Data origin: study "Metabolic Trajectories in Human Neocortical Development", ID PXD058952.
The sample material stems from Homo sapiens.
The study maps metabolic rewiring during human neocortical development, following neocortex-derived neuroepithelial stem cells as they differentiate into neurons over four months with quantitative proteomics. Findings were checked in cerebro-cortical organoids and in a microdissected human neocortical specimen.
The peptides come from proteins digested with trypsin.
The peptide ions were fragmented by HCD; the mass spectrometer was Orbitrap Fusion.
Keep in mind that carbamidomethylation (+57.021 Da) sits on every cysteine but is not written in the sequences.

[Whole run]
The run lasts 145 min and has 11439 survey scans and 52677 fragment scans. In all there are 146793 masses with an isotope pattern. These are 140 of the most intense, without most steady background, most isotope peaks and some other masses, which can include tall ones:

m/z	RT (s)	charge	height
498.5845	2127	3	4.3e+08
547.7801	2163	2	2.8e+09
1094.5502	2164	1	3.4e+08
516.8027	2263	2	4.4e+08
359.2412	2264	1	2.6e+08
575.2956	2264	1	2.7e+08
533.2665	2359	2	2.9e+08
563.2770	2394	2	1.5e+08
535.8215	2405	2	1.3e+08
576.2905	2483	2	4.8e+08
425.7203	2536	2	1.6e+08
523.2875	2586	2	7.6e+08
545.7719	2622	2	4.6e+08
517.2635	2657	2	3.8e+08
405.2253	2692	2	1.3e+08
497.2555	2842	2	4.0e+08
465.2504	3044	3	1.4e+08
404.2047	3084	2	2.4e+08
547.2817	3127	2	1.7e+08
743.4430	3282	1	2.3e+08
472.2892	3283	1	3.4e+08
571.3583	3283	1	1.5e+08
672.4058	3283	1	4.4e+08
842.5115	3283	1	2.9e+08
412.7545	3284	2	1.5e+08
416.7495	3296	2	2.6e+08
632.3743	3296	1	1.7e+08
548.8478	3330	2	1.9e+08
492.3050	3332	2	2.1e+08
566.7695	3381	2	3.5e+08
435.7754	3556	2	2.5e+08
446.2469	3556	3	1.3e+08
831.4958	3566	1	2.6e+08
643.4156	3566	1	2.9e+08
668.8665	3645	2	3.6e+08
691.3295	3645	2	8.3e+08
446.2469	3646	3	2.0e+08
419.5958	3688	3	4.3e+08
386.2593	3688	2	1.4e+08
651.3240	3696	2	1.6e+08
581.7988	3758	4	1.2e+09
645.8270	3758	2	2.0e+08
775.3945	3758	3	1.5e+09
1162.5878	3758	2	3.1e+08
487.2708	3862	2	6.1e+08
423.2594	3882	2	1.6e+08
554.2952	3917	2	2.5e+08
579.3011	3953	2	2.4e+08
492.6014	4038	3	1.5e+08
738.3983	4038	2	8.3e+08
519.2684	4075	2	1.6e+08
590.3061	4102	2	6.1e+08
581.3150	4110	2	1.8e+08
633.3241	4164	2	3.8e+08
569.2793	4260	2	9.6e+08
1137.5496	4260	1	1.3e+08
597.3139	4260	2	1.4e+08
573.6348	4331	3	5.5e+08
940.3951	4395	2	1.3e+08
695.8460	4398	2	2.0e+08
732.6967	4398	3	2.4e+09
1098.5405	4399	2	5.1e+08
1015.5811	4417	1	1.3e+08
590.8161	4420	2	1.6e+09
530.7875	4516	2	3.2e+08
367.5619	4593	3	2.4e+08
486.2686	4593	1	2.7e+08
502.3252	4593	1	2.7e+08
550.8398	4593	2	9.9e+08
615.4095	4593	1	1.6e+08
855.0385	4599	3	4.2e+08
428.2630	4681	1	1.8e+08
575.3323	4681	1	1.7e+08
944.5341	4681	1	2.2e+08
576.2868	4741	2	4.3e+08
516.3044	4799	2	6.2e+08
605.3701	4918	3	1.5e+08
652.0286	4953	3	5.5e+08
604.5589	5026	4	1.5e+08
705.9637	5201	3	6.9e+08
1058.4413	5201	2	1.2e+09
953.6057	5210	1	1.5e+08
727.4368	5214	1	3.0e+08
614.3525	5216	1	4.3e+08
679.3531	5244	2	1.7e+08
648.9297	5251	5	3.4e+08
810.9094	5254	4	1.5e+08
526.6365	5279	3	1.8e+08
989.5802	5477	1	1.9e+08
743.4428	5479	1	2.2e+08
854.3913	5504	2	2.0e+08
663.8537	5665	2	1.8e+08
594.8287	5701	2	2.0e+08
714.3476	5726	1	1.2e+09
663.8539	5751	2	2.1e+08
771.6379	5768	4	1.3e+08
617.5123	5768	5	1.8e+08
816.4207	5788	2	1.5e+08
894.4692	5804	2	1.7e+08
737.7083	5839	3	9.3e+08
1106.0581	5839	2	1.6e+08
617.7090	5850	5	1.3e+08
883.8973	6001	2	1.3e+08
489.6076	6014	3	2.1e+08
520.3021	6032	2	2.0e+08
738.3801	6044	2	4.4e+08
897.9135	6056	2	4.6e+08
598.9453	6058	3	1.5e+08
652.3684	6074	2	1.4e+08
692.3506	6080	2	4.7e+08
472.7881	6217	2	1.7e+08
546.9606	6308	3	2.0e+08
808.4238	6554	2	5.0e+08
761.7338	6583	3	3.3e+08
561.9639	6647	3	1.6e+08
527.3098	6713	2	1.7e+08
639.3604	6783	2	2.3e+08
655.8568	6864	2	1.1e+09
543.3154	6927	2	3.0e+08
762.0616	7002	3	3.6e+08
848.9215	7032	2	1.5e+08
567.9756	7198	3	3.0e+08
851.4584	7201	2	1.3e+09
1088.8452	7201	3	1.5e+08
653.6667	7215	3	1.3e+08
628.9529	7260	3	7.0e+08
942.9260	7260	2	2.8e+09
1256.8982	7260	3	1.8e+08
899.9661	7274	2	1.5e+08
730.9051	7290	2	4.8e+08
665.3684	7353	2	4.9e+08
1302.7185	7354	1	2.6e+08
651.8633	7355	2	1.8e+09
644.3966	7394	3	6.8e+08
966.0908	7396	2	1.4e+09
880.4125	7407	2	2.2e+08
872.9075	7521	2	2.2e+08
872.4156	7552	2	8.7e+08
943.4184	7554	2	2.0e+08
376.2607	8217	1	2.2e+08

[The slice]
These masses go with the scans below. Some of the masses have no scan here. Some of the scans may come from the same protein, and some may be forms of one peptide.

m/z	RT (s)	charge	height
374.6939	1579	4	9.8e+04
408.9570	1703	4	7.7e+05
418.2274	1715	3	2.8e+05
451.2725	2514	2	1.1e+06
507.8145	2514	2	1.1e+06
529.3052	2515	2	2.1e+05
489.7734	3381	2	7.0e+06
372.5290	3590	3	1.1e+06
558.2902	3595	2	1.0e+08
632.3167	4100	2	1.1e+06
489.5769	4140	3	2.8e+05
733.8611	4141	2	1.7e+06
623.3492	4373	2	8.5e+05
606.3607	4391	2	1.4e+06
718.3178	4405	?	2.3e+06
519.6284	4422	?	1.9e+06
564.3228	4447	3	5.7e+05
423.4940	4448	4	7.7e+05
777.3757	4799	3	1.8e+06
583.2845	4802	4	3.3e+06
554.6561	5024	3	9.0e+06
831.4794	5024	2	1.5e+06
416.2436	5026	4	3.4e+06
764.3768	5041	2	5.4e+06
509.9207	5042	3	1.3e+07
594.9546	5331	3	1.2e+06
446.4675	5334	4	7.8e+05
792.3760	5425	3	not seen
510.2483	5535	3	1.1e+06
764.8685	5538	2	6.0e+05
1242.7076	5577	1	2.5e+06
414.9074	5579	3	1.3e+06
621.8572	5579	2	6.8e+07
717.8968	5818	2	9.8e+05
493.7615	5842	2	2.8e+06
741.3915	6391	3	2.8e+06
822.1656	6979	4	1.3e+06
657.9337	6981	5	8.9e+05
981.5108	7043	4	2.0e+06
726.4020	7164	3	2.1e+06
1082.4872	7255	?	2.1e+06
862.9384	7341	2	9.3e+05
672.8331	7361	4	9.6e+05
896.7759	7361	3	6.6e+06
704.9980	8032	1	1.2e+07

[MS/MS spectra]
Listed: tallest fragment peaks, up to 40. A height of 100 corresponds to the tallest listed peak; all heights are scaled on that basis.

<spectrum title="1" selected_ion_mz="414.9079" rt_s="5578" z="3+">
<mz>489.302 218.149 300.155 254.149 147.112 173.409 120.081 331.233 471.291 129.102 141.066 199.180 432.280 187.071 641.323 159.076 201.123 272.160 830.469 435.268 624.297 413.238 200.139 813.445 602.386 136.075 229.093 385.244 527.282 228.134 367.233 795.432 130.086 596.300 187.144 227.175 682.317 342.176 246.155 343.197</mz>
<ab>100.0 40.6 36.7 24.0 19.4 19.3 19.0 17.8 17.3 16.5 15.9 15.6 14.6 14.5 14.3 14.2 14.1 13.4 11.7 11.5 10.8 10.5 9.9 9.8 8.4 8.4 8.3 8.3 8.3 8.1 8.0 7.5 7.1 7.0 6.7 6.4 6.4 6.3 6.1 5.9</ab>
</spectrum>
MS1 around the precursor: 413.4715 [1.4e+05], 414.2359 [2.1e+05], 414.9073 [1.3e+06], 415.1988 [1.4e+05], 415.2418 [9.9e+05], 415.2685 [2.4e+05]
Labelled peaks: 147.112: y(1) | 218.149: y(2) | 331.233: y(3) | 432.280: y(4) | 489.302: y(5) | 602.386: y(6) | 830.469: y(8) | 187.071: b(2) | 300.155: b(3) | 413.238: b(4) | 527.282: b(5) | 641.323: b(6) | 129.102: y(1)-H2O | 130.086: y(1)-NH3 | 200.139: y(2)-H2O | 201.123: y(2)-NH3 | 471.291: y(5)-H2O | 813.445: y(8)-NH3 | 624.297: b(6)-NH3 | 159.076: a(2) | 272.160: a(3) | 385.244: a(4) | 199.180: internal LI-CO | 227.175: internal LI | 228.134: internal IN | 229.093: internal NN | 342.176: internal INN | 343.197: internal GTIA
Putative peptide: ADLINNLGTIAK (confident, 99%)
Source protein: Heat shock protein HSP 90-alpha (HSP90AA1, P07900) (or a close relative)

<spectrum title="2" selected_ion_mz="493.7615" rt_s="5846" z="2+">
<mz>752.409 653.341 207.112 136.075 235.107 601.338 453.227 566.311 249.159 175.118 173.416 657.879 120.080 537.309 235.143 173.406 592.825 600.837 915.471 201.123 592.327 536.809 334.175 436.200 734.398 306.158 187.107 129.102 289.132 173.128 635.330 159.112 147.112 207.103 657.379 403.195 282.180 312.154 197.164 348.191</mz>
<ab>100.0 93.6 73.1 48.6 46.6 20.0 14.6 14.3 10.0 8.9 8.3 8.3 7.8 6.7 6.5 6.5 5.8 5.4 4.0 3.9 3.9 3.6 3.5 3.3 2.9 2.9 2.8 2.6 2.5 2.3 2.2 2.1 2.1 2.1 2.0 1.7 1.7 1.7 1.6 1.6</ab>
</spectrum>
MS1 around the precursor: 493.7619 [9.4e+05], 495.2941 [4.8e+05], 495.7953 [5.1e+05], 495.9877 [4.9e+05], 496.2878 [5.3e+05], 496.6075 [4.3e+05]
Labelled peaks: 175.118: y(1) | 306.158: y(2) | 453.227: y(3) | 566.311: y(4) | 653.341: y(5) | 752.409: y(6) | 915.471: y(7) | 235.107: b(2) | 334.175: b(3) | 289.132: y(2)-NH3 | 436.200: y(3)-NH3 | 635.330: y(5)-H2O | 734.398: y(6)-H2O | 403.195: b(4)-H2O | 207.112: a(2) | 159.112: internal VS-CO | 173.128: internal SL-CO | 187.107: internal VS | 201.123: internal SL | 348.191: internal SLF | 120.080: immonium F | 136.075: immonium Y
Putative peptide: AYVSLFMR (confident, 99%)
Source protein: Chromodomain-helicase-DNA-binding protein 4 (CHD4, Q14839) (or a close relative)

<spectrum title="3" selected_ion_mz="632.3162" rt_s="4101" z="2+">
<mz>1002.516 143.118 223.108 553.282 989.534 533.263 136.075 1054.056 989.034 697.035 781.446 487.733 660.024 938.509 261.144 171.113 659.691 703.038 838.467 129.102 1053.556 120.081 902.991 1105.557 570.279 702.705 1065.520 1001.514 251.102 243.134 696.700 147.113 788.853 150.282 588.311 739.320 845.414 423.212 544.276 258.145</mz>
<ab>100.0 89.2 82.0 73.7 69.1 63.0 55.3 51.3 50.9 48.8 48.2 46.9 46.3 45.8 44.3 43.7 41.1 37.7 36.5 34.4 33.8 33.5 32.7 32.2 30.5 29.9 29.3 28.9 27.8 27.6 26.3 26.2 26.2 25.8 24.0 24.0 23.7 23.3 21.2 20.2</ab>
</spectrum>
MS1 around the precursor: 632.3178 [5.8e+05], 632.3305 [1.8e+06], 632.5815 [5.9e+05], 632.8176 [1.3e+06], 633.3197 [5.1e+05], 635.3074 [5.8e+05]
Labelled peaks: 261.144: y(2) | 570.279: y(5) | 1105.557: y(10) | 553.282: y(10)++ | 243.134: y(2)-H2O | 544.276: y(10)-H2O++
Putative peptide: ASPLTHSPPDEL (fairly confident, 90%)
Source protein: Protein canopy homolog 3 (CNPY3, Q9BT09)

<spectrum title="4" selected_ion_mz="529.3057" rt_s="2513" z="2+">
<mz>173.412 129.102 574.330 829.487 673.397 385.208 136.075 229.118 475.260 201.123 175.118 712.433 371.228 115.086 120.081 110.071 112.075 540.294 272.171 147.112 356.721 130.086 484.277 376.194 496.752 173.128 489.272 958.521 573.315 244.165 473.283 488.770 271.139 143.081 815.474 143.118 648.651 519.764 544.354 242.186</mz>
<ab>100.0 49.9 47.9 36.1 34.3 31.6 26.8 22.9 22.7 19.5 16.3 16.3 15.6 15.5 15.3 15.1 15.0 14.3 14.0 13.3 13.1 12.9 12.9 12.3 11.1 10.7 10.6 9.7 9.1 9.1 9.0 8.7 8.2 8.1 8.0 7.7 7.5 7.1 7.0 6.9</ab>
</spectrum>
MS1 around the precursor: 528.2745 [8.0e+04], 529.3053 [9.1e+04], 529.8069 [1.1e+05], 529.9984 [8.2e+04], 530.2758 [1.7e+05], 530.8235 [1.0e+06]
Labelled peaks: 175.118: y(1) | 376.194: y(3) | 475.260: y(4) | 574.330: y(5) | 673.397: y(6) | 829.487: y(7) | 958.521: y(8) | 229.118: b(2) | 385.208: b(3) | 484.277: b(4) | 201.123: a(2)
Putative peptide: VEK[Formyl]VVVSNR (fairly confident, 90%)
Source protein: Heat shock protein HSP 90-alpha (HSP90AA1, P07900)

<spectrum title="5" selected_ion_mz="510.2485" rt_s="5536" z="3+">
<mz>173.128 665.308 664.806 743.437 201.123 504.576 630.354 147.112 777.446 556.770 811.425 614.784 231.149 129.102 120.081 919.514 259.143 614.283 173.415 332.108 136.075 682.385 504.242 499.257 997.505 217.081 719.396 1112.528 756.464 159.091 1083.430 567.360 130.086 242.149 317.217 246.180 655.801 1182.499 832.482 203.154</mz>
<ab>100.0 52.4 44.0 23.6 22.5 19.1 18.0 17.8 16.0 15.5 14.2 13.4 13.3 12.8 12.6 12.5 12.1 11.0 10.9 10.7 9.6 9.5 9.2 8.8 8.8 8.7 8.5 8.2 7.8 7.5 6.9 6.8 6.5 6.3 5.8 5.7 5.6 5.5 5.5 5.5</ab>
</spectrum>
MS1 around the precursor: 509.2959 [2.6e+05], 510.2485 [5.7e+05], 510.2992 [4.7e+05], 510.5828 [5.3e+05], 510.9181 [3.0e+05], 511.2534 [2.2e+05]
Labelled peaks: 147.112: y(1) | 246.180: y(2) | 317.217: y(3) | 567.360: y(5) | 682.385: y(6) | 811.425: y(7) | 997.505: y(8) | 499.257: y(8)++ | 1112.528: y(9) | 556.770: y(9)++ | 614.283: y(10)++ | 664.806: y(11)++ | 201.123: b(2) | 129.102: y(1)-H2O | 130.086: y(1)-NH3 | 655.801: y(11)-H2O++ | 173.128: a(2) | 504.242: precursor-H2O+++ | 217.081: internal TN[Deamidated] | 332.108: internal TN[Deamidated]D | 159.091: immonium W | 614.784: y(10)++ isotope | 665.308: y(11)++ isotope
Putative peptide: SLTN[Deamidated]DWEDHLAVK (confident, 99%)
Source protein: Heat shock protein HSP 90-alpha (HSP90AA1, P07900) (or a close relative)

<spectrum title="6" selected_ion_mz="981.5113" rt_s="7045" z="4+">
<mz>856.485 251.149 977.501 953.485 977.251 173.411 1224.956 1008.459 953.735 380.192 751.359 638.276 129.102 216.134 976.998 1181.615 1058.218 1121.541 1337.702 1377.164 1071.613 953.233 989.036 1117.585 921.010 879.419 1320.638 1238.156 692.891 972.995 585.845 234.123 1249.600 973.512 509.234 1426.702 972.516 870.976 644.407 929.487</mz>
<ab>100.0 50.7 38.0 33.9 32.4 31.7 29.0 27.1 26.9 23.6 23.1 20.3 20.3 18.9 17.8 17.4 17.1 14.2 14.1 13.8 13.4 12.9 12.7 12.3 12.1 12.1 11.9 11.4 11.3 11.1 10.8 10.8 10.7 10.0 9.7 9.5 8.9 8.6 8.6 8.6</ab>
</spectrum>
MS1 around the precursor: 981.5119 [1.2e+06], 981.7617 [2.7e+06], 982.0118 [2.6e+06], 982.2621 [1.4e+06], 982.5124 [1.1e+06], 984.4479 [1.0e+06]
Labelled peaks: 644.407: y(6) | 856.485: y(8) | 1071.613: y(10) | 585.845: y(11)++ | 692.891: y(13)++ | 870.976: y(16)++ | 989.036: y(18)++ | 1117.585: y(20)++ | 1181.615: y(21)++ | 1238.156: y(22)++ | 1337.702: y(24)++ | 972.516: y(26)+++ | 1058.218: y(28)+++ | 1224.956: y(32)+++ | 953.233: y(33)++++ | 251.149: b(2) | 380.192: b(3) | 509.234: b(4) | 638.276: b(5) | 751.359: b(6) | 879.419: b(7) | 1008.459: b(8) | 1121.541: b(9) | 1249.600: b(10) | 1320.638: b(11) | 1377.164: b(23)++ | 1426.702: b(24)++ | 976.998: precursor-H2O++++ | 977.251: precursor-NH3++++ | 216.134: internal SK | 953.485: y(33)++++ isotope | 953.735: y(33)++++ 2nd isotope | 977.501: precursor-NH3++++ isotope
Putative peptide: LHEEEIQELQAQIQEQHVQIDVDVSKPDLTAALR (confident, 99%)
Source protein: Vimentin (VIM, P08670)

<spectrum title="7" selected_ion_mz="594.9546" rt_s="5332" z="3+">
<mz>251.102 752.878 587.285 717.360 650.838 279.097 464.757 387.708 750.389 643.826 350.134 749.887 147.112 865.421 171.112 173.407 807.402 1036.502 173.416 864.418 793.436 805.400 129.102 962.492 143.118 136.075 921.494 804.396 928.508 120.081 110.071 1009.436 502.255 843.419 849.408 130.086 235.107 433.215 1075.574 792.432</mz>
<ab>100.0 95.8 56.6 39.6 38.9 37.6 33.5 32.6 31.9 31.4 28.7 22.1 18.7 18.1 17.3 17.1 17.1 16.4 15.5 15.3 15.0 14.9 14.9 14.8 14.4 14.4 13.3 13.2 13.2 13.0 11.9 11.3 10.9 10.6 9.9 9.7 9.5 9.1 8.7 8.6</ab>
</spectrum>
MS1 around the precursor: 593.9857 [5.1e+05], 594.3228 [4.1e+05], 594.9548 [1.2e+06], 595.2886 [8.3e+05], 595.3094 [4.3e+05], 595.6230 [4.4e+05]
Labelled peaks: 147.112: y(1) | 387.708: y(7)++ | 1036.502: y(9) | 587.285: y(10)++ | 643.826: y(11)++ | 717.360: y(12)++ | 752.878: y(13)++ | 502.255: y(13)+++ | 279.097: b(2) | 350.134: b(3) | 1009.436: b(8) | 129.102: y(1)-H2O | 130.086: y(1)-NH3 | 251.102: a(2) | 143.118: internal AV-CO | 171.112: internal AV | 235.107: internal YA | 110.071: immonium H | 120.081: immonium F | 136.075: immonium Y
Putative peptide: DYAFIHFDERDGAVK (confident, 99%)
Source protein: Heterogeneous nuclear ribonucleoprotein Q (SYNCRIP, O60506)

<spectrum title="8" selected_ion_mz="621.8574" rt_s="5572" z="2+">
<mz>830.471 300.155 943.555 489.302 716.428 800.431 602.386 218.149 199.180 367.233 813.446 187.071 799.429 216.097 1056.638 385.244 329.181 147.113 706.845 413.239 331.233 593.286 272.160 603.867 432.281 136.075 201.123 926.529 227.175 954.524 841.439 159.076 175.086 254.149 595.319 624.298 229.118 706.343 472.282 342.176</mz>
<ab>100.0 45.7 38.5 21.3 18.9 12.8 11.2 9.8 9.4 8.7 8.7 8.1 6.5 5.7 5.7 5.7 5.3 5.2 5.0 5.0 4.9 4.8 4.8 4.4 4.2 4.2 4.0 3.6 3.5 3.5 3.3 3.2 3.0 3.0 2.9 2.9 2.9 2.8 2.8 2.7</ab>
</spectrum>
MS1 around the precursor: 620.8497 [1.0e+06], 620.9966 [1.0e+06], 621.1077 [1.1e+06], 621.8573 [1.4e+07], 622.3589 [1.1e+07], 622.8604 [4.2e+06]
Same neutral mass as scan 1, in a different charge state and at about the same time. Shared peaks include that scan's b(4), y(1), y(2), y(3), y(4), y(5), y(6) and y(8).
Labelled peaks: 147.113: y(1) | 218.149: y(2) | 331.233: y(3) | 432.281: y(4) | 489.302: y(5) | 602.386: y(6) | 716.428: y(7) | 830.471: y(8) | 943.555: y(9) | 472.282: y(9)++ | 1056.638: y(10) | 187.071: b(2) | 300.155: b(3) | 413.239: b(4) | 201.123: y(2)-NH3 | 813.446: y(8)-NH3 | 926.529: y(9)-NH3 | 624.298: b(6)-NH3 | 159.076: a(2) | 272.160: a(3) | 385.244: a(4) | 199.180: internal LI-CO | 227.175: internal LI | 229.118: internal DL | 342.176: internal INN
Putative peptide: ADLINNLGTIAK (confident, 99%)
Source protein: Heat shock protein HSP 90-alpha (HSP90AA1, P07900) (or a close relative)

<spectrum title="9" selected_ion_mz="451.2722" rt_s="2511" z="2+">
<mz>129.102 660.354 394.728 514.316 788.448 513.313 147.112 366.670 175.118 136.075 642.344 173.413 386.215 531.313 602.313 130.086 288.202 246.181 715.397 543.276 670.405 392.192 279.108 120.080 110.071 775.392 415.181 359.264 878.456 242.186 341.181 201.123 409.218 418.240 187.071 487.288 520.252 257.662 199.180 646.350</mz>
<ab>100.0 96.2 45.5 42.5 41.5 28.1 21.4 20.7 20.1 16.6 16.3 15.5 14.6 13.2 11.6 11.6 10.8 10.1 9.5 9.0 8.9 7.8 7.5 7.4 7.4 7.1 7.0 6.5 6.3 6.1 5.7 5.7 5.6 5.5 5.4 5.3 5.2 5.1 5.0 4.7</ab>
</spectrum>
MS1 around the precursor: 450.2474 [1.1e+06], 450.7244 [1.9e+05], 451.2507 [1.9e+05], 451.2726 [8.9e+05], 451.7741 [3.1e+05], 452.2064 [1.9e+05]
Labelled peaks: 147.112: y(1) | 246.181: y(2) | 359.264: y(3) | 531.313: y(5) | 660.354: y(6) | 788.448: y(7) | 394.728: y(7)++ | 242.186: b(2) | 543.276: b(5) | 129.102: y(1)-H2O | 130.086: y(1)-NH3 | 642.344: y(6)-H2O | 386.215: y(7)-NH3++ | 187.071: internal EG | 415.181: internal EGDI
Putative peptide: IKEGDIVK (leaning, 75%); else LKEGDLVK (doubtful, 25%)
Source protein: ATP synthase F(1) complex subunit alpha, mitochondrial (ATP5F1A, P25705) (or a close relative)

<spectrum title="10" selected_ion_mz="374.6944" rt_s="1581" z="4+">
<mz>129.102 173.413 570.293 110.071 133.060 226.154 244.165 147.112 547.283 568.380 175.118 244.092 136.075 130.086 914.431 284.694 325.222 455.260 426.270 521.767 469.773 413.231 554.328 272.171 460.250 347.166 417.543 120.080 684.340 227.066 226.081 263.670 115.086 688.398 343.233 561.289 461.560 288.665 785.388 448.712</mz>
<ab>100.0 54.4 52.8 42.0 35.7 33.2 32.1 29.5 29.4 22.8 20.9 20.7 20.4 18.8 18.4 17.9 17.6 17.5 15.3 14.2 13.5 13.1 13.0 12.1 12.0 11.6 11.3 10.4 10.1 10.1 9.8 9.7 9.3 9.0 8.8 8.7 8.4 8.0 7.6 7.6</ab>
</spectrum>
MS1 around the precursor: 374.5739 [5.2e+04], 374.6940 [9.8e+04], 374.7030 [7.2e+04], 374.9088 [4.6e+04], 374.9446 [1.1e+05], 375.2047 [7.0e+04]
Labelled peaks: 347.166: y(3) | 460.250: y(4) | 547.283: y(5) | 684.340: y(6) | 785.388: y(7) | 914.431: y(8) | 521.767: y(9)++ | 570.293: y(10)++ | 461.560: y(12)+++ | 448.712: y(8)-H2O++ | 561.289: y(10)-H2O++ | 110.071: immonium H
Putative peptide: IDQPKETHSIGRD (confident, 99%)
Source protein: Ester hydrolase C11orf54 (C11orf54, Q9H0W9)
Probably co-isolated: AAKPSVPKVPK, 3+, precursor 374.57. Ions: 147.112: y(1) | 244.165: y(2) | 343.233: y(3) | 455.260: b(5) | 554.328: b(6) | 568.380: y(5)

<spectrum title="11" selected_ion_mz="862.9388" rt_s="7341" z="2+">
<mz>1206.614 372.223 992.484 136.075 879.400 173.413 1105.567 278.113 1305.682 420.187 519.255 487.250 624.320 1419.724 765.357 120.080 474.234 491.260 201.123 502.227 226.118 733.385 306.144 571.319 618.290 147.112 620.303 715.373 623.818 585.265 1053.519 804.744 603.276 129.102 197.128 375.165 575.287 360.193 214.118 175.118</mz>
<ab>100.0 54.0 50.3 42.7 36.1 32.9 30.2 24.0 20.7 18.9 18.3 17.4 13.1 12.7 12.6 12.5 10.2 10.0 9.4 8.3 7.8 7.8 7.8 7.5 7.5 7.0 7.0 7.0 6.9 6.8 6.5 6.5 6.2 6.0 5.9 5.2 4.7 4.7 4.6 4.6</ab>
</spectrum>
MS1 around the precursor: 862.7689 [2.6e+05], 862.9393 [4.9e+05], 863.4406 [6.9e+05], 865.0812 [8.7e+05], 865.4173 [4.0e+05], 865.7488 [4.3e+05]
Labelled peaks: 147.112: y(1) | 372.223: y(3) | 487.250: y(4) | 618.290: y(5) | 765.357: y(6) | 879.400: y(7) | 992.484: y(8) | 1105.567: y(9) | 1206.614: y(10) | 1305.682: y(11) | 1419.724: y(12) | 306.144: b(3) | 420.187: b(4) | 519.255: b(5) | 620.303: b(6) | 733.385: b(7) | 129.102: y(1)-H2O | 502.227: b(5)-NH3 | 603.276: b(6)-NH3 | 715.373: b(7)-H2O | 491.260: a(5) | 201.123: internal VT | 214.118: internal NV | 226.118: internal PQ | 278.113: internal YN | 120.080: immonium F | 136.075: immonium Y
Putative peptide: AAYNVTLLNFMDPQK (confident, 99%)
Source protein: Alpha-ketoglutarate-dependent dioxygenase FTO (FTO, Q9C0B1)

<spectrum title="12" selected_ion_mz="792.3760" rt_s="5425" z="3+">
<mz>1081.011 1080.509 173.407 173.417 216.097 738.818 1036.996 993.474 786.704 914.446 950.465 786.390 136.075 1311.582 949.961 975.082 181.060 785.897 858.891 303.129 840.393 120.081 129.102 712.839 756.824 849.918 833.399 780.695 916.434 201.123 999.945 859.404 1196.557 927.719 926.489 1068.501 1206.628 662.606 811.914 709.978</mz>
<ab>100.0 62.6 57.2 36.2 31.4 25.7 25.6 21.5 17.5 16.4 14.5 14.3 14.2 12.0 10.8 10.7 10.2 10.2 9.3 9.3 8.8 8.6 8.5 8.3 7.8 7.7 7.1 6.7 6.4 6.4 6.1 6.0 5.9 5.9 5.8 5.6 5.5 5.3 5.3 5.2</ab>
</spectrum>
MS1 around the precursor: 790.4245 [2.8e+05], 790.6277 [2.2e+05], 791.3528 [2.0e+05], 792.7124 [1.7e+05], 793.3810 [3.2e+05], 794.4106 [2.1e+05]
Labelled peaks: 833.399: y(7) | 785.897: y(13)++ | 849.918: y(14)++ | 914.446: y(15)++ | 949.961: y(16)++ | 993.474: y(17)++ | 1036.996: y(18)++ | 1080.509: y(19)++ | 216.097: b(2) | 303.129: b(3) | 786.704: precursor-NH3+++ | 120.081: immonium F | 950.465: y(16)++ isotope | 1081.011: y(19)++ isotope
Putative peptide: SQSSSAEQSFLFSREEADTLR (fairly confident, 90%)
Source protein: Mitotic spindle assembly checkpoint protein MAD1 (MAD1L1, Q9Y6D9)

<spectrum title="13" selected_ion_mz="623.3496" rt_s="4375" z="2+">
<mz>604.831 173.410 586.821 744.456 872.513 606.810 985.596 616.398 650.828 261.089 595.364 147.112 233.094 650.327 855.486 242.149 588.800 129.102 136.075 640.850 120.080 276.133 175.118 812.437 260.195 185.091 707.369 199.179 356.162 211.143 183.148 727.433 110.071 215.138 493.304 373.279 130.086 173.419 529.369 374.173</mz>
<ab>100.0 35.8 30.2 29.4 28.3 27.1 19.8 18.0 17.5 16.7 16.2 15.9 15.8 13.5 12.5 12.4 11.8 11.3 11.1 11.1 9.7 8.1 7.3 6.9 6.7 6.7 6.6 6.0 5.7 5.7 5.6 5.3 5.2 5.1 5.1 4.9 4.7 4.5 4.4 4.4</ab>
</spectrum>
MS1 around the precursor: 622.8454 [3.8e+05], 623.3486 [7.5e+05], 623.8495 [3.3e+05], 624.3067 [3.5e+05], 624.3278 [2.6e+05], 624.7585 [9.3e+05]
Labelled peaks: 147.112: y(1) | 260.195: y(2) | 373.279: y(3) | 529.369: y(4) | 616.398: y(5) | 744.456: y(6) | 872.513: y(7) | 985.596: y(8) | 493.304: y(8)++ | 261.089: b(2) | 374.173: b(3) | 129.102: y(1)-H2O | 130.086: y(1)-NH3 | 727.433: y(6)-NH3 | 855.486: y(7)-NH3 | 356.162: b(3)-H2O | 233.094: a(2)
Putative peptide: EMLQQSK[Formyl]ILK (fairly confident, 90%)
Source protein: Heat shock protein HSP 90-alpha (HSP90AA1, P07900) (or a close relative)

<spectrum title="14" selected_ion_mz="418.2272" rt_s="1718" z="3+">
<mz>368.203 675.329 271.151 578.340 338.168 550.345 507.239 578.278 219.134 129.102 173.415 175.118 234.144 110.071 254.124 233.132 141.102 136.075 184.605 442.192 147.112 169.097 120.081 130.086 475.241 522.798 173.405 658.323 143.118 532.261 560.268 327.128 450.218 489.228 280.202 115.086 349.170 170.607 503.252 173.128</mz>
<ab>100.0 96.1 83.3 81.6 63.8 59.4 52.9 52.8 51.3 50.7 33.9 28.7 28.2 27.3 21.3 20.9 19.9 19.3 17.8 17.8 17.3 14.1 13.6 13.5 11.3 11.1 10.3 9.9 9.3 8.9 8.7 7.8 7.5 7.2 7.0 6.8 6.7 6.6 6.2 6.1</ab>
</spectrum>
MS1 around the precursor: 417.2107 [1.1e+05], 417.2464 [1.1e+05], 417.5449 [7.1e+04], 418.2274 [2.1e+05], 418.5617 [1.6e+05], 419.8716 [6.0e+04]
Labelled peaks: 147.112: y(1) | 234.144: y(2) | 349.170: y(3) | 450.218: y(4) | 507.239: y(5) | 254.124: y(5)++ | 578.278: y(6) | 675.329: y(7) | 338.168: y(7)++ | 271.151: b(2) | 368.203: b(3) | 184.605: b(3)++ | 233.132: b(4)++ | 578.340: b(5) | 129.102: y(1)-H2O | 130.086: y(1)-NH3 | 489.228: y(5)-H2O | 560.268: y(6)-H2O | 550.345: a(5) | 141.102: internal PA-CO | 169.097: internal PA | 442.192: internal PAGTN[Deamidated]
Putative peptide: NRPPLPAGTN[Deamidated]SK (confident, 98%)
Source protein: Lamina-associated polypeptide 2, isoforms beta/gamma (TMPO, P42167)

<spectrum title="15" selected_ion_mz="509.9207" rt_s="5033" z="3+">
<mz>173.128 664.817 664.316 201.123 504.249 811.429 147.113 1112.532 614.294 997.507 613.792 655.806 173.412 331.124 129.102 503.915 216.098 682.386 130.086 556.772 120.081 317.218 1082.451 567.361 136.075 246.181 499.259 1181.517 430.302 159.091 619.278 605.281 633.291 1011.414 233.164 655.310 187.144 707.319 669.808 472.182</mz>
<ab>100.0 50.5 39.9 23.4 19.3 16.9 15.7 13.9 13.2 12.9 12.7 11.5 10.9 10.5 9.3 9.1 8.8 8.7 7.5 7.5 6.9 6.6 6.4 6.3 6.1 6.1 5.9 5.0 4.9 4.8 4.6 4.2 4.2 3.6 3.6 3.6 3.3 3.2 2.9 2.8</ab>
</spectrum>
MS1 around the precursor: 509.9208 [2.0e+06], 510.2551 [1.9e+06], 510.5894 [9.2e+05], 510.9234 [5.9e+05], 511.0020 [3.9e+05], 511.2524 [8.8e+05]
Against scan 5, this peptide measures about 0.98 Da lighter. Shared peaks include scan 5's y(3), y(5), y(6), y(7), y(8), y(8)++, y(9) and y(9)++. Moved by the same mass, divided by the ion's charge: that scan's y(10)++ to 613.792, y(11)++ to 664.316.
Labelled peaks: 147.113: y(1) | 246.181: y(2) | 317.218: y(3) | 430.302: y(4) | 567.361: y(5) | 682.386: y(6) | 811.429: y(7) | 997.507: y(8) | 499.259: y(8)++ | 1112.532: y(9) | 556.772: y(9)++ | 613.792: y(10)++ | 664.316: y(11)++ | 201.123: b(2) | 129.102: y(1)-H2O | 130.086: y(1)-NH3 | 605.281: y(10)-NH3++ | 655.310: y(11)-H2O++ | 655.806: y(11)-NH3++ | 173.128: a(2) | 503.915: precursor-H2O+++ | 216.098: internal TN | 331.124: internal TND | 159.091: immonium W | 614.294: y(10)++ isotope | 664.817: y(11)++ isotope
Putative peptide: SLTNDWEDHLAVK (confident, 99%)
Source protein: Heat shock protein HSP 90-alpha (HSP90AA1, P07900) (or a close relative)

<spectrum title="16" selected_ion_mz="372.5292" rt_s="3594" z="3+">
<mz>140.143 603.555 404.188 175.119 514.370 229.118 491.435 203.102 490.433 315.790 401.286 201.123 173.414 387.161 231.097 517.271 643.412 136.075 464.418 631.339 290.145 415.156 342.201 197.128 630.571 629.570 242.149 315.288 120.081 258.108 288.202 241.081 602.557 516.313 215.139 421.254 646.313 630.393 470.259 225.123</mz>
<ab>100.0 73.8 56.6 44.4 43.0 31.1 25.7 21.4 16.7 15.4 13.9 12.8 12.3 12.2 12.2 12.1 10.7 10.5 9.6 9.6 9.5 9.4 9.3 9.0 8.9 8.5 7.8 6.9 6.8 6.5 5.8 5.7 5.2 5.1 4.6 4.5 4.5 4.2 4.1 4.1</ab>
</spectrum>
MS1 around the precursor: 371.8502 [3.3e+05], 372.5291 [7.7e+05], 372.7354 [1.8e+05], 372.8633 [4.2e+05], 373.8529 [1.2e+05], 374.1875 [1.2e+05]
Labelled peaks: 175.119: y(1) | 290.145: y(2) | 404.188: y(3) | 517.271: y(4) | 646.313: y(5) | 229.118: b(2) | 342.201: b(3) | 470.259: b(4) | 387.161: y(3)-NH3 | 201.123: a(2)
Putative peptide: VELQELNDR (confident, 99%)
Source protein: Vimentin (VIM, P08670) (or a close relative)

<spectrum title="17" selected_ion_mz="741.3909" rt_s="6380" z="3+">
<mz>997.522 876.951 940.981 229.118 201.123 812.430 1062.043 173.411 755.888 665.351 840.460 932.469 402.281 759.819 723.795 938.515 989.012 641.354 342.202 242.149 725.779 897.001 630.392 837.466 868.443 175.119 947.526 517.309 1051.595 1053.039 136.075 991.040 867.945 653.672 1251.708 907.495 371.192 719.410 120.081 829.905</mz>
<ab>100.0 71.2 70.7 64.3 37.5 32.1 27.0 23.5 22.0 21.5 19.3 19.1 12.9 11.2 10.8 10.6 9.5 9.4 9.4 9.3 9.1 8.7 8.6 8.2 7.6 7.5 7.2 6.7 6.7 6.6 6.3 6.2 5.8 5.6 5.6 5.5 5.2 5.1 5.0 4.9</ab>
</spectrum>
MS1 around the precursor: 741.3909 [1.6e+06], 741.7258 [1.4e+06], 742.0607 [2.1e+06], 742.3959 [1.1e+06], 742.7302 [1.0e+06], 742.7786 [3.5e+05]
Compared with scan 16, the neutral mass is about 1106.59 Da heavier. Shared peaks include that scan's b(2), b(3) and y(1).
Labelled peaks: 175.119: y(1) | 402.281: y(3) | 517.309: y(4) | 630.392: y(5) | 907.495: y(7) | 641.354: y(10)++ | 755.888: y(12)++ | 812.430: y(13)++ | 876.951: y(14)++ | 940.981: y(15)++ | 997.522: y(16)++ | 665.351: y(16)+++ | 1062.043: y(17)++ | 229.118: b(2) | 342.202: b(3) | 867.945: y(14)-H2O++ | 868.443: y(14)-NH3++ | 932.469: y(15)-NH3++ | 989.012: y(16)-NH3++ | 1053.039: y(17)-H2O++ | 201.123: a(2) | 242.149: internal LQ | 371.192: internal ELQ | 120.081: immonium F | 136.075: immonium Y
Putative peptide: VELQELNDRFANYIDKVR (confident, 99%)
Source protein: Vimentin (VIM, P08670)

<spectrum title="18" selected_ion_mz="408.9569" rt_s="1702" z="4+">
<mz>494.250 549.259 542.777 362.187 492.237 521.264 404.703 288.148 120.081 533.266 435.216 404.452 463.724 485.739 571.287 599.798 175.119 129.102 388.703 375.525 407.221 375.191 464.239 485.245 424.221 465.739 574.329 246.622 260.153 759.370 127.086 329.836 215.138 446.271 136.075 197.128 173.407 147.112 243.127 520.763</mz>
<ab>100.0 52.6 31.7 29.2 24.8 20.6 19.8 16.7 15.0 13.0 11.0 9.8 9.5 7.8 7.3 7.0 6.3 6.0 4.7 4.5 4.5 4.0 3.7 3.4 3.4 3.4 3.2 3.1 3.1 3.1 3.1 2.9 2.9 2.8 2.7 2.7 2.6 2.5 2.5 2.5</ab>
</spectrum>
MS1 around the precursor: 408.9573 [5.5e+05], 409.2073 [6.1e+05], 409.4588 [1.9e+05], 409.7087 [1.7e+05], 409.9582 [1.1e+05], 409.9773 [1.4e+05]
Labelled peaks: 175.119: y(1) | 533.266: y(5) | 388.703: y(7)++ | 424.221: y(8)++ | 465.739: y(9)++ | 494.250: y(10)++ | 329.836: y(10)+++ | 542.777: y(11)++ | 362.187: y(11)+++ | 571.287: y(12)++ | 599.798: y(13)++ | 288.148: b(2) | 435.216: b(3) | 492.237: b(4) | 246.622: b(4)++ | 549.259: b(5) | 759.370: y(7)-NH3 | 485.245: y(10)-H2O++ | 485.739: y(10)-NH3++ | 260.153: a(2) | 407.221: a(3) | 464.239: a(4) | 521.264: a(5) | 404.452: precursor-H2O++++ | 404.703: precursor-NH3++++ | 120.081: immonium F
Putative peptide: RMFGGPGT[Dehydrated]ASRPSSSR (fairly confident, 90%)
Source protein: Vimentin (VIM, P08670)

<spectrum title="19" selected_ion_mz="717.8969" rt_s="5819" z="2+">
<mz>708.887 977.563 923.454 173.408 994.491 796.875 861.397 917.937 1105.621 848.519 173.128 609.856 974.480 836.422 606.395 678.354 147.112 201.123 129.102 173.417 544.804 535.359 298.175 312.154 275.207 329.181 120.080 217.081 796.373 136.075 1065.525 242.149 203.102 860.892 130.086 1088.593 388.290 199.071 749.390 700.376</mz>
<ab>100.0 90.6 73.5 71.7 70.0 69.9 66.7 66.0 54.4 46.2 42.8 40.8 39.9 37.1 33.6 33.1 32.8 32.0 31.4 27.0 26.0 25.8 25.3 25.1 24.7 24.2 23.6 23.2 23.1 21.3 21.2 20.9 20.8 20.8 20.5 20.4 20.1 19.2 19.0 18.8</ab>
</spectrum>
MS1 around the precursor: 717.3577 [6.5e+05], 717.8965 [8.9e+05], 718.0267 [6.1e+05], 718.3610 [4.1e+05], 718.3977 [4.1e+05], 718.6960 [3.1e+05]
Labelled peaks: 147.112: y(1) | 275.207: y(2) | 388.290: y(3) | 535.359: y(4) | 606.395: y(5) | 848.519: y(7) | 977.563: y(8) | 1105.621: y(9) | 609.856: y(10)++ | 217.081: b(2) | 129.102: y(1)-H2O | 130.086: y(1)-NH3 | 1088.593: y(9)-NH3 | 544.804: y(9)-NH3++ | 199.071: b(2)-H2O | 312.154: b(3)-H2O | 708.887: precursor-H2O++ | 173.128: internal SL-CO | 201.123: internal SL | 242.149: internal LQ | 329.181: internal SLQ | 120.080: immonium F
Putative peptide: ESLQEEIAFLKK (confident, 99%)
Source protein: Vimentin (VIM, P08670)

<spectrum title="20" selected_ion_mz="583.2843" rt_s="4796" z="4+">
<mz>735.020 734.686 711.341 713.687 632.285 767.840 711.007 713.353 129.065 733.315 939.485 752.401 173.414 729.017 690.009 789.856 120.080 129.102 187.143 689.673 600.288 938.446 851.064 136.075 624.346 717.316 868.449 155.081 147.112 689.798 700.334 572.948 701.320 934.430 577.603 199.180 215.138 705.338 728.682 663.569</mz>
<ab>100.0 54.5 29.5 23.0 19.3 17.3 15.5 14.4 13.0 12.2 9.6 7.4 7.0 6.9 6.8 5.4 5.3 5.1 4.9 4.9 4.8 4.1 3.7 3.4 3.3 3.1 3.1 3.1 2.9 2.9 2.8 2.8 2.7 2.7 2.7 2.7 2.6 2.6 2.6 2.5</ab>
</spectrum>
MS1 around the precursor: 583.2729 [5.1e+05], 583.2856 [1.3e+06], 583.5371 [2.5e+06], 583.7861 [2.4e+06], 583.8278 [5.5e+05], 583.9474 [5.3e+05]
Labelled peaks: 147.112: y(1) | 632.285: y(10)++ | 689.798: y(11)++ | 733.315: y(12)++ | 789.856: y(13)++ | 711.007: y(18)+++ | 734.686: y(19)+++ | 129.065: b(2) | 752.401: b(8) | 129.102: y(1)-H2O | 600.288: y(10)-CH4SO++ | 701.320: y(12)-CH4SO++ | 120.080: immonium F | 711.341: y(18)+++ isotope | 735.020: y(19)+++ isotope
Putative peptide: GAAGRPLELSDFRM[Oxidation]EESFSSK (fairly confident, 90%)
Source protein: Lamina-associated polypeptide 2, isoforms beta/gamma (TMPO, P42167)

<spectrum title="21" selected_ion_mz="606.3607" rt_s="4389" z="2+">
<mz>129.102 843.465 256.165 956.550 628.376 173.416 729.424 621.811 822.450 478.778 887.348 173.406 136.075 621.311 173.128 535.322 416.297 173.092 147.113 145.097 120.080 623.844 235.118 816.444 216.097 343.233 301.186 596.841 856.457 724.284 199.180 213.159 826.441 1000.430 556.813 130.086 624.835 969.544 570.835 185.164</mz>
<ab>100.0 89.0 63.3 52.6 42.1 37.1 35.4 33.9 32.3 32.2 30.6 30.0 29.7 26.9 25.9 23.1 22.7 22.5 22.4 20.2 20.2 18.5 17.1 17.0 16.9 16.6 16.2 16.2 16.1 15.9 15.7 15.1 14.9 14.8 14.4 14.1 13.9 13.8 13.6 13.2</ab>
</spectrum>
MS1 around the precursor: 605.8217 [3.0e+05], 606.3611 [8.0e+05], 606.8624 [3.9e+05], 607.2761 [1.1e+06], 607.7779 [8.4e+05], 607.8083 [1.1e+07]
Labelled peaks: 147.113: y(1) | 416.297: y(3) | 628.376: y(5) | 729.424: y(6) | 843.465: y(7) | 956.550: y(8) | 478.778: y(8)++ | 535.322: y(9)++ | 570.835: y(10)++ | 256.165: b(3) | 129.102: y(1)-H2O | 130.086: y(1)-NH3 | 826.441: y(7)-NH3
Putative peptide: AAILNTPDLRK (confident, 99%)
Source protein: Aspartate aminotransferase, mitochondrial (GOT2, P00505)

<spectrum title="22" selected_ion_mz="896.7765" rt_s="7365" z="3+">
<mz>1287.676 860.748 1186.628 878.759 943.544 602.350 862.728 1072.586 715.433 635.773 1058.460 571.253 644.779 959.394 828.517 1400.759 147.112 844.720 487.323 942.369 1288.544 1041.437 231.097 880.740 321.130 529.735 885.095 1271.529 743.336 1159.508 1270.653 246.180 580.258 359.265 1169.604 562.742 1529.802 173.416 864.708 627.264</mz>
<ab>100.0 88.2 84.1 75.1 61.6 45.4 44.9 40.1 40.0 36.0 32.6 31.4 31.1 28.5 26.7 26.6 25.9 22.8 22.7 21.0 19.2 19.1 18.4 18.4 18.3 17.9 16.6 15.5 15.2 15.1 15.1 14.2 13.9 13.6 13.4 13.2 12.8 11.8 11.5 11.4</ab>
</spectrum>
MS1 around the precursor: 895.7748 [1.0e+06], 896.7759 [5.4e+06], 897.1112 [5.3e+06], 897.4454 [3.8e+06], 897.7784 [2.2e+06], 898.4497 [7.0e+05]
Labelled peaks: 147.112: y(1) | 246.180: y(2) | 359.265: y(3) | 487.323: y(4) | 602.350: y(5) | 715.433: y(6) | 828.517: y(7) | 943.544: y(8) | 1072.586: y(9) | 1186.628: y(10) | 1287.676: y(11) | 1400.759: y(12) | 1529.802: y(13) | 959.394: b(8) | 1058.460: b(9) | 529.735: b(9)++ | 1159.508: b(10) | 580.258: b(10)++ | 1288.544: b(11) | 644.779: b(11)++ | 1169.604: y(10)-NH3 | 1270.653: y(11)-NH3 | 942.369: b(8)-NH3 | 1041.437: b(9)-NH3 | 571.253: b(10)-H2O++ | 1271.529: b(11)-NH3 | 635.773: b(11)-H2O++ | 743.336: b(13)-NH3++ | 231.097: internal TE
Putative peptide: QEDKDDLDVTELTNEDLLDQLVK (confident, 99%)
Source protein: Lamina-associated polypeptide 2, isoforms beta/gamma (TMPO, P42167)

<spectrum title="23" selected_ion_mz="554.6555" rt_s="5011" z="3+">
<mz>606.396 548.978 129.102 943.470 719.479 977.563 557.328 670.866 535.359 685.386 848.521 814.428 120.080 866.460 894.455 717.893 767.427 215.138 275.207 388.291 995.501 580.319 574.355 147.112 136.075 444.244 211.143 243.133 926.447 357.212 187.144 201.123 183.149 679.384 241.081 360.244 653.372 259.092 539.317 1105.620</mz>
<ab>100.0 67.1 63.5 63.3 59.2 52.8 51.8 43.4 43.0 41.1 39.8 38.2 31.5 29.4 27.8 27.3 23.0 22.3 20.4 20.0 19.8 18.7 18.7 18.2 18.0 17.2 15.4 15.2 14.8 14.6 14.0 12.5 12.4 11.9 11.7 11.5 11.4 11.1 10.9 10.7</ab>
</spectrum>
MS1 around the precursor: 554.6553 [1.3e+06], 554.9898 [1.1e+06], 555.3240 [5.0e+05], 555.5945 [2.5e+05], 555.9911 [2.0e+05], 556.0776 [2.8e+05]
Against scan 19, this peptide measures about 227.17 Da heavier. The peaks in common include that scan's y(1), y(2), y(3), y(4), y(5), y(7), y(8) and y(9). Shifted by that mass: that scan's b(2) to 444.244 (b(4) here).
Labelled peaks: 147.112: y(1) | 275.207: y(2) | 388.291: y(3) | 535.359: y(4) | 606.396: y(5) | 719.479: y(6) | 360.244: y(6)++ | 848.521: y(7) | 977.563: y(8) | 1105.620: y(9) | 653.372: y(11)++ | 717.893: y(12)++ | 767.427: y(13)++ | 357.212: b(3) | 444.244: b(4) | 557.328: b(5) | 685.386: b(6) | 814.428: b(7) | 943.470: b(8) | 129.102: y(1)-H2O | 211.143: b(2)-NH3 | 539.317: b(5)-H2O | 926.447: b(8)-NH3 | 548.978: precursor-NH3+++ | 201.123: internal SL | 215.138: internal EI-CO | 241.081: internal EE-H2O | 243.133: internal EI | 259.092: internal EE | 120.080: immonium F
Putative peptide: KVESLQEEIAFLKK (confident, 99%)
Source protein: Vimentin (VIM, P08670)

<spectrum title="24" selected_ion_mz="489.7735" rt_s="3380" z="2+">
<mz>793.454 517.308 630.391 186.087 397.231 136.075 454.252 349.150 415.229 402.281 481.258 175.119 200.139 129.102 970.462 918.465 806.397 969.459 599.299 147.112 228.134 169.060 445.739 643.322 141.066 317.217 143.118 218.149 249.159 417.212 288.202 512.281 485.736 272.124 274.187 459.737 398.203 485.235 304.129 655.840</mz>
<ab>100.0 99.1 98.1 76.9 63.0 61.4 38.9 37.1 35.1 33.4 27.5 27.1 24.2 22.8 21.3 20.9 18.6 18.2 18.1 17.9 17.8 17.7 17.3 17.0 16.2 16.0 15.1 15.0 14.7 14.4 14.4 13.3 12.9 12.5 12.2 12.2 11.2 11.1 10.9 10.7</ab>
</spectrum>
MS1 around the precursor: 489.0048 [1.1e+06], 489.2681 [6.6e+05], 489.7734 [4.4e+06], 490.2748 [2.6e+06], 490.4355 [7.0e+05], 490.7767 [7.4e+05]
Relative to scan 17, the neutral mass is about 1243.62 Da lighter. Recurring here: scan 17's y(1), y(3), y(4) and y(5).
Labelled peaks: 175.119: y(1) | 274.187: y(2) | 402.281: y(3) | 517.308: y(4) | 630.391: y(5) | 793.454: y(6) | 397.231: y(6)++ | 454.252: y(7)++ | 186.087: b(2) | 349.150: b(3) | 445.739: y(7)-NH3++ | 169.060: b(2)-NH3 | 481.258: precursor-NH3++ | 136.075: immonium Y
Putative peptide: ANYIDKVR (fairly confident, 90%); else ANYLDKVR (doubtful, 10%)
Source protein: Vimentin (VIM, P08670) (or a close relative)

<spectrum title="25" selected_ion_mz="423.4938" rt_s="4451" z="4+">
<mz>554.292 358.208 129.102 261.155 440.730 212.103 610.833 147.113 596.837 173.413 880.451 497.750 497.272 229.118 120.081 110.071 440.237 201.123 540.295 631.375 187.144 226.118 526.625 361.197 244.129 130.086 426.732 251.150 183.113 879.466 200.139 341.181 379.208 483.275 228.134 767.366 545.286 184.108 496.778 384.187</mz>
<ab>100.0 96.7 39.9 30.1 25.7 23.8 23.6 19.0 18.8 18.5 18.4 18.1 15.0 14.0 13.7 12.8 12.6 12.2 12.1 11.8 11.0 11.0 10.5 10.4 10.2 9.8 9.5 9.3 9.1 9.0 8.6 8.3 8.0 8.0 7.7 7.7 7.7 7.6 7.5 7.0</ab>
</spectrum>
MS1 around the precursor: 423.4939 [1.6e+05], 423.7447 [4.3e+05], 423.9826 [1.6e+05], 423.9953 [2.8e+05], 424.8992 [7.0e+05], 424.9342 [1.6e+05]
Labelled peaks: 147.113: y(1) | 261.155: y(2) | 358.208: y(3) | 526.625: y(14)+++ | 229.118: b(2) | 880.451: b(8) | 440.730: b(8)++ | 497.272: b(9)++ | 554.292: b(10)++ | 610.833: b(11)++ | 129.102: y(1)-H2O | 130.086: y(1)-NH3 | 244.129: y(2)-NH3 | 341.181: y(3)-NH3 | 545.286: b(10)-H2O++ | 201.123: a(2) | 184.108: internal PN-CO | 200.139: internal IN-CO | 212.103: internal PN | 228.134: internal IN | 251.150: internal LH | 110.071: immonium H
Putative peptide: LDSGKELHINLIPNK (fairly confident, 95%)
Source protein: Heat shock protein HSP 90-alpha (HSP90AA1, P07900) (or a close relative)

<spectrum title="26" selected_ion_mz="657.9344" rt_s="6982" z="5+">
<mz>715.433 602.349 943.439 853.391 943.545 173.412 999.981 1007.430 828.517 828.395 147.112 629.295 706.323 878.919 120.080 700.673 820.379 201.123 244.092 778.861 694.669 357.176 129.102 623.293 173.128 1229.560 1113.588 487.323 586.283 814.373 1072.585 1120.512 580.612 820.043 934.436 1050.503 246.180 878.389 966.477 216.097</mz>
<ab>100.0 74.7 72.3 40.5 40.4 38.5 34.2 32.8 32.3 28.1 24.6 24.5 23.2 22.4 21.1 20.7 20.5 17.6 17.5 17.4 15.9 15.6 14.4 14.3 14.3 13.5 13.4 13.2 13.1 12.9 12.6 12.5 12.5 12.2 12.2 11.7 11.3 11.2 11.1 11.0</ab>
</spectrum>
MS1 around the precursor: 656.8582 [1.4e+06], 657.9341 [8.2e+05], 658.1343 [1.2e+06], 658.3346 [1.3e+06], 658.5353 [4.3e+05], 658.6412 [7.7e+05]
Compared with scan 22, the neutral mass is about 597.33 Da heavier. Shared peaks include that scan's y(1), y(2), y(4), y(5), y(6), y(7), y(8) and y(9). Shifted by that mass, divided by the ion's charge: scan 22's b(9)++ to 828.395 (b(14)++ here), b(10)++ to 878.919 (b(15)++ here), b(11)++ to 943.439 (b(16)++ here).
Labelled peaks: 147.112: y(1) | 246.180: y(2) | 487.323: y(4) | 602.349: y(5) | 715.433: y(6) | 828.517: y(7) | 943.545: y(8) | 1072.585: y(9) | 778.861: b(13)++ | 828.395: b(14)++ | 878.919: b(15)++ | 586.283: b(15)+++ | 943.439: b(16)++ | 629.295: b(16)+++ | 999.981: b(17)++ | 1050.503: b(18)++ | 700.673: b(18)+++ | 1229.560: b(21)++ | 820.043: b(21)+++ | 129.102: y(1)-H2O | 934.436: b(16)-H2O++ | 173.128: internal VT-CO | 201.123: internal VT | 216.097: internal TN | 244.092: internal NE | 357.176: internal LDQ | 820.379: b(21)+++ isotope
Putative peptide: TDKPRQEDKDDLDVTELTNEDLLDQLVK (confident, 99%)
Source protein: Lamina-associated polypeptide 2, isoforms beta/gamma (TMPO, P42167)

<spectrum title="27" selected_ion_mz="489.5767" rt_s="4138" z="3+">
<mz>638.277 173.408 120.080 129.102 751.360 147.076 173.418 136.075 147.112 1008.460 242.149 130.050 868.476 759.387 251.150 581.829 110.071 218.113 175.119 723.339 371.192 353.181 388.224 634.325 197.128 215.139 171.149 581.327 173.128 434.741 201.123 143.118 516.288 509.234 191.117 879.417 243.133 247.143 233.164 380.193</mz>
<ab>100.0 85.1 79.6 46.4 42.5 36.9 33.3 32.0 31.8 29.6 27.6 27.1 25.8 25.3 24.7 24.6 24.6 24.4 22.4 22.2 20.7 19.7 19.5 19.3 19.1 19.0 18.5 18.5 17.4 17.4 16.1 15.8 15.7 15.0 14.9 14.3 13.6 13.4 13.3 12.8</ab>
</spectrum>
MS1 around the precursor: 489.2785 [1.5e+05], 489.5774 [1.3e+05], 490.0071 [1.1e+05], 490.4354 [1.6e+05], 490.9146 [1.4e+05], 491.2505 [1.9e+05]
Compared with scan 6, this peptide measures about 2456.31 Da lighter. The peaks in common include scan 6's b(2), b(3), b(4), b(5), b(6), b(7) and b(8).
Labelled peaks: 147.076: y(1) | 218.113: y(2) | 251.150: b(2) | 380.193: b(3) | 509.234: b(4) | 638.277: b(5) | 751.360: b(6) | 879.417: b(7) | 1008.460: b(8) | 130.050: y(1)-NH3 | 353.181: internal EIQ-H2O | 371.192: internal EIQ | 110.071: immonium H
Putative peptide: LHEEEIQELQAQ (confident, 99%)
Source protein: Vimentin (VIM, P08670)

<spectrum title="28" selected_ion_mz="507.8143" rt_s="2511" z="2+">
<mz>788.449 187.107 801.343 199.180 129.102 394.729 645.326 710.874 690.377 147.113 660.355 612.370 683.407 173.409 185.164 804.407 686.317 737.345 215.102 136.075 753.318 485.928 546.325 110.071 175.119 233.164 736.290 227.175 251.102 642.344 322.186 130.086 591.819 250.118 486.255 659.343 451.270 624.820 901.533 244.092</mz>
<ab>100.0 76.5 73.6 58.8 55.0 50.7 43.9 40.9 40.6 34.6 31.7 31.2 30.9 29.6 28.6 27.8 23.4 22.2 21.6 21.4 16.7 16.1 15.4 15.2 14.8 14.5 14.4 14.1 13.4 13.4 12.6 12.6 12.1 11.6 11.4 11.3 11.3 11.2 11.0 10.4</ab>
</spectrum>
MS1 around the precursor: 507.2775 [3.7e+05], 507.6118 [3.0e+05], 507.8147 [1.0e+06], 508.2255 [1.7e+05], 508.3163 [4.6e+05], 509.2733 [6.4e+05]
Labelled peaks: 147.113: y(1) | 660.355: y(6) | 788.449: y(7) | 394.729: y(7)++ | 901.533: y(8) | 451.270: y(8)++ | 227.175: b(2) | 129.102: y(1)-H2O | 130.086: y(1)-NH3 | 642.344: y(6)-H2O | 199.180: a(2)
Putative peptide: LIKEGDIVK (tentative, 50%); else ILKEGDLVK (tentative, 50%)
Source protein: ATP synthase F(1) complex subunit alpha, mitochondrial (ATP5F1A, P25705) (or a close relative)

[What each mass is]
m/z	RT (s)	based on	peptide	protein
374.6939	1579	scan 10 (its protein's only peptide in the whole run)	IDQPKETHSIGRD	C11orf54 (rests on one peptide)
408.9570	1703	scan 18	RMFGGPGT[Dehydrated]ASRPSSSR	VIM
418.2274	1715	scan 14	NRPPLPAGTN[Deamidated]SK	TMPO
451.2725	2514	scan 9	IKEGDIVK (I or L uncertain)	ATP5F1A (or a close relative)
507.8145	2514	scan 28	LIKEGDIVK (I or L uncertain)	ATP5F1A (or a close relative)
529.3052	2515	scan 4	VEK[Formyl]VVVSNR	HSP90AA1
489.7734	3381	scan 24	ANYIDKVR	VIM (or a close relative)
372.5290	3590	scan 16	VELQELNDR	VIM (or a close relative)
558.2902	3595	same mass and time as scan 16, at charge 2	VELQELNDR	VIM (or a close relative)
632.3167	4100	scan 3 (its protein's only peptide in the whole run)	ASPLTHSPPDEL	CNPY3 (rests on one peptide)
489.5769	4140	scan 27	LHEEEIQELQAQ	VIM
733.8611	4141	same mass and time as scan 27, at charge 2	LHEEEIQELQAQ	VIM
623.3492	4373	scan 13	EMLQQSK[Formyl]ILK	HSP90AA1 (or a close relative)
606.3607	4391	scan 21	AAILNTPDLRK	GOT2
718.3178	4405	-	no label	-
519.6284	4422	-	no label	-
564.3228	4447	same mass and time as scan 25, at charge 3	LDSGKELHINLIPNK	HSP90AA1 (or a close relative)
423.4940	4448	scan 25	LDSGKELHINLIPNK	HSP90AA1 (or a close relative)
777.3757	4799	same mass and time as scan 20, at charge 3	GAAGRPLELSDFRM[Oxidation]EESFSSK	TMPO
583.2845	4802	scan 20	GAAGRPLELSDFRM[Oxidation]EESFSSK	TMPO
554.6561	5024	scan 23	KVESLQEEIAFLKK	VIM
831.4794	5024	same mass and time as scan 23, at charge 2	KVESLQEEIAFLKK	VIM
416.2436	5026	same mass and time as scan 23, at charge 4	KVESLQEEIAFLKK	VIM
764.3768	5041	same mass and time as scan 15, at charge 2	SLTNDWEDHLAVK	HSP90AA1 (or a close relative)
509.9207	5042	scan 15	SLTNDWEDHLAVK	HSP90AA1 (or a close relative)
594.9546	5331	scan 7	DYAFIHFDERDGAVK	SYNCRIP
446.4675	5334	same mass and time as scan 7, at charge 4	DYAFIHFDERDGAVK	SYNCRIP
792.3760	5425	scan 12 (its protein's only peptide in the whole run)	SQSSSAEQSFLFSREEADTLR	MAD1L1 (rests on one peptide)
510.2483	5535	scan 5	SLTN[Deamidated]DWEDHLAVK	HSP90AA1 (or a close relative)
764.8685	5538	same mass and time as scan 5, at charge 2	SLTN[Deamidated]DWEDHLAVK	HSP90AA1 (or a close relative)
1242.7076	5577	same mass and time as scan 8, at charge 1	ADLINNLGTIAK	HSP90AA1 (or a close relative)
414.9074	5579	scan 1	ADLINNLGTIAK	HSP90AA1 (or a close relative)
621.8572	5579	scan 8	ADLINNLGTIAK	HSP90AA1 (or a close relative)
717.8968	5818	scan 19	ESLQEEIAFLKK	VIM
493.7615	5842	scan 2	AYVSLFMR	CHD4 (or a close relative)
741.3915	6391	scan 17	VELQELNDRFANYIDKVR	VIM
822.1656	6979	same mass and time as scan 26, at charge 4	TDKPRQEDKDDLDVTELTNEDLLDQLVK	TMPO
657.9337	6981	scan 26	TDKPRQEDKDDLDVTELTNEDLLDQLVK	TMPO
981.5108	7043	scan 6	LHEEEIQELQAQIQEQHVQIDVDVSKPDLTAALR	VIM
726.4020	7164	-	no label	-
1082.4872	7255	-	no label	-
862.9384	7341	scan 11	AAYNVTLLNFMDPQK	FTO
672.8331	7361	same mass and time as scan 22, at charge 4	QEDKDDLDVTELTNEDLLDQLVK	TMPO
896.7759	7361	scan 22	QEDKDDLDVTELTNEDLLDQLVK	TMPO
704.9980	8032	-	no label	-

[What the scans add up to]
- Scans 1, 4, 5, 8, 13, 15 and 25: 5 peptides of Heat shock protein HSP 90-alpha (HSP90AA1, P07900). These scans cover residues 70-84, 101-112, 315-327, 401-410 and 583-591 of its 732 residues. 4 of the peptides could also come from a close relative.
- Scans 6, 16, 17, 18, 19, 23, 24 and 27: 8 peptides of Vimentin (VIM, P08670). These scans cover residues 13-28, 105-122 and 223-270 of its 466 residues. 2 of the peptides could also come from a close relative.
- Scans 9 and 28: 2 peptides of ATP synthase F(1) complex subunit alpha, mitochondrial (ATP5F1A, P25705). These scans cover residues 124-132 of its 553 residues. Each could also come from a close relative.
- Scans 14, 20, 22 and 26: 4 peptides of Lamina-associated polypeptide 2, isoforms beta/gamma (TMPO, P42167). These scans cover residues 49-60, 99-126 and 369-389 of its 454 residues.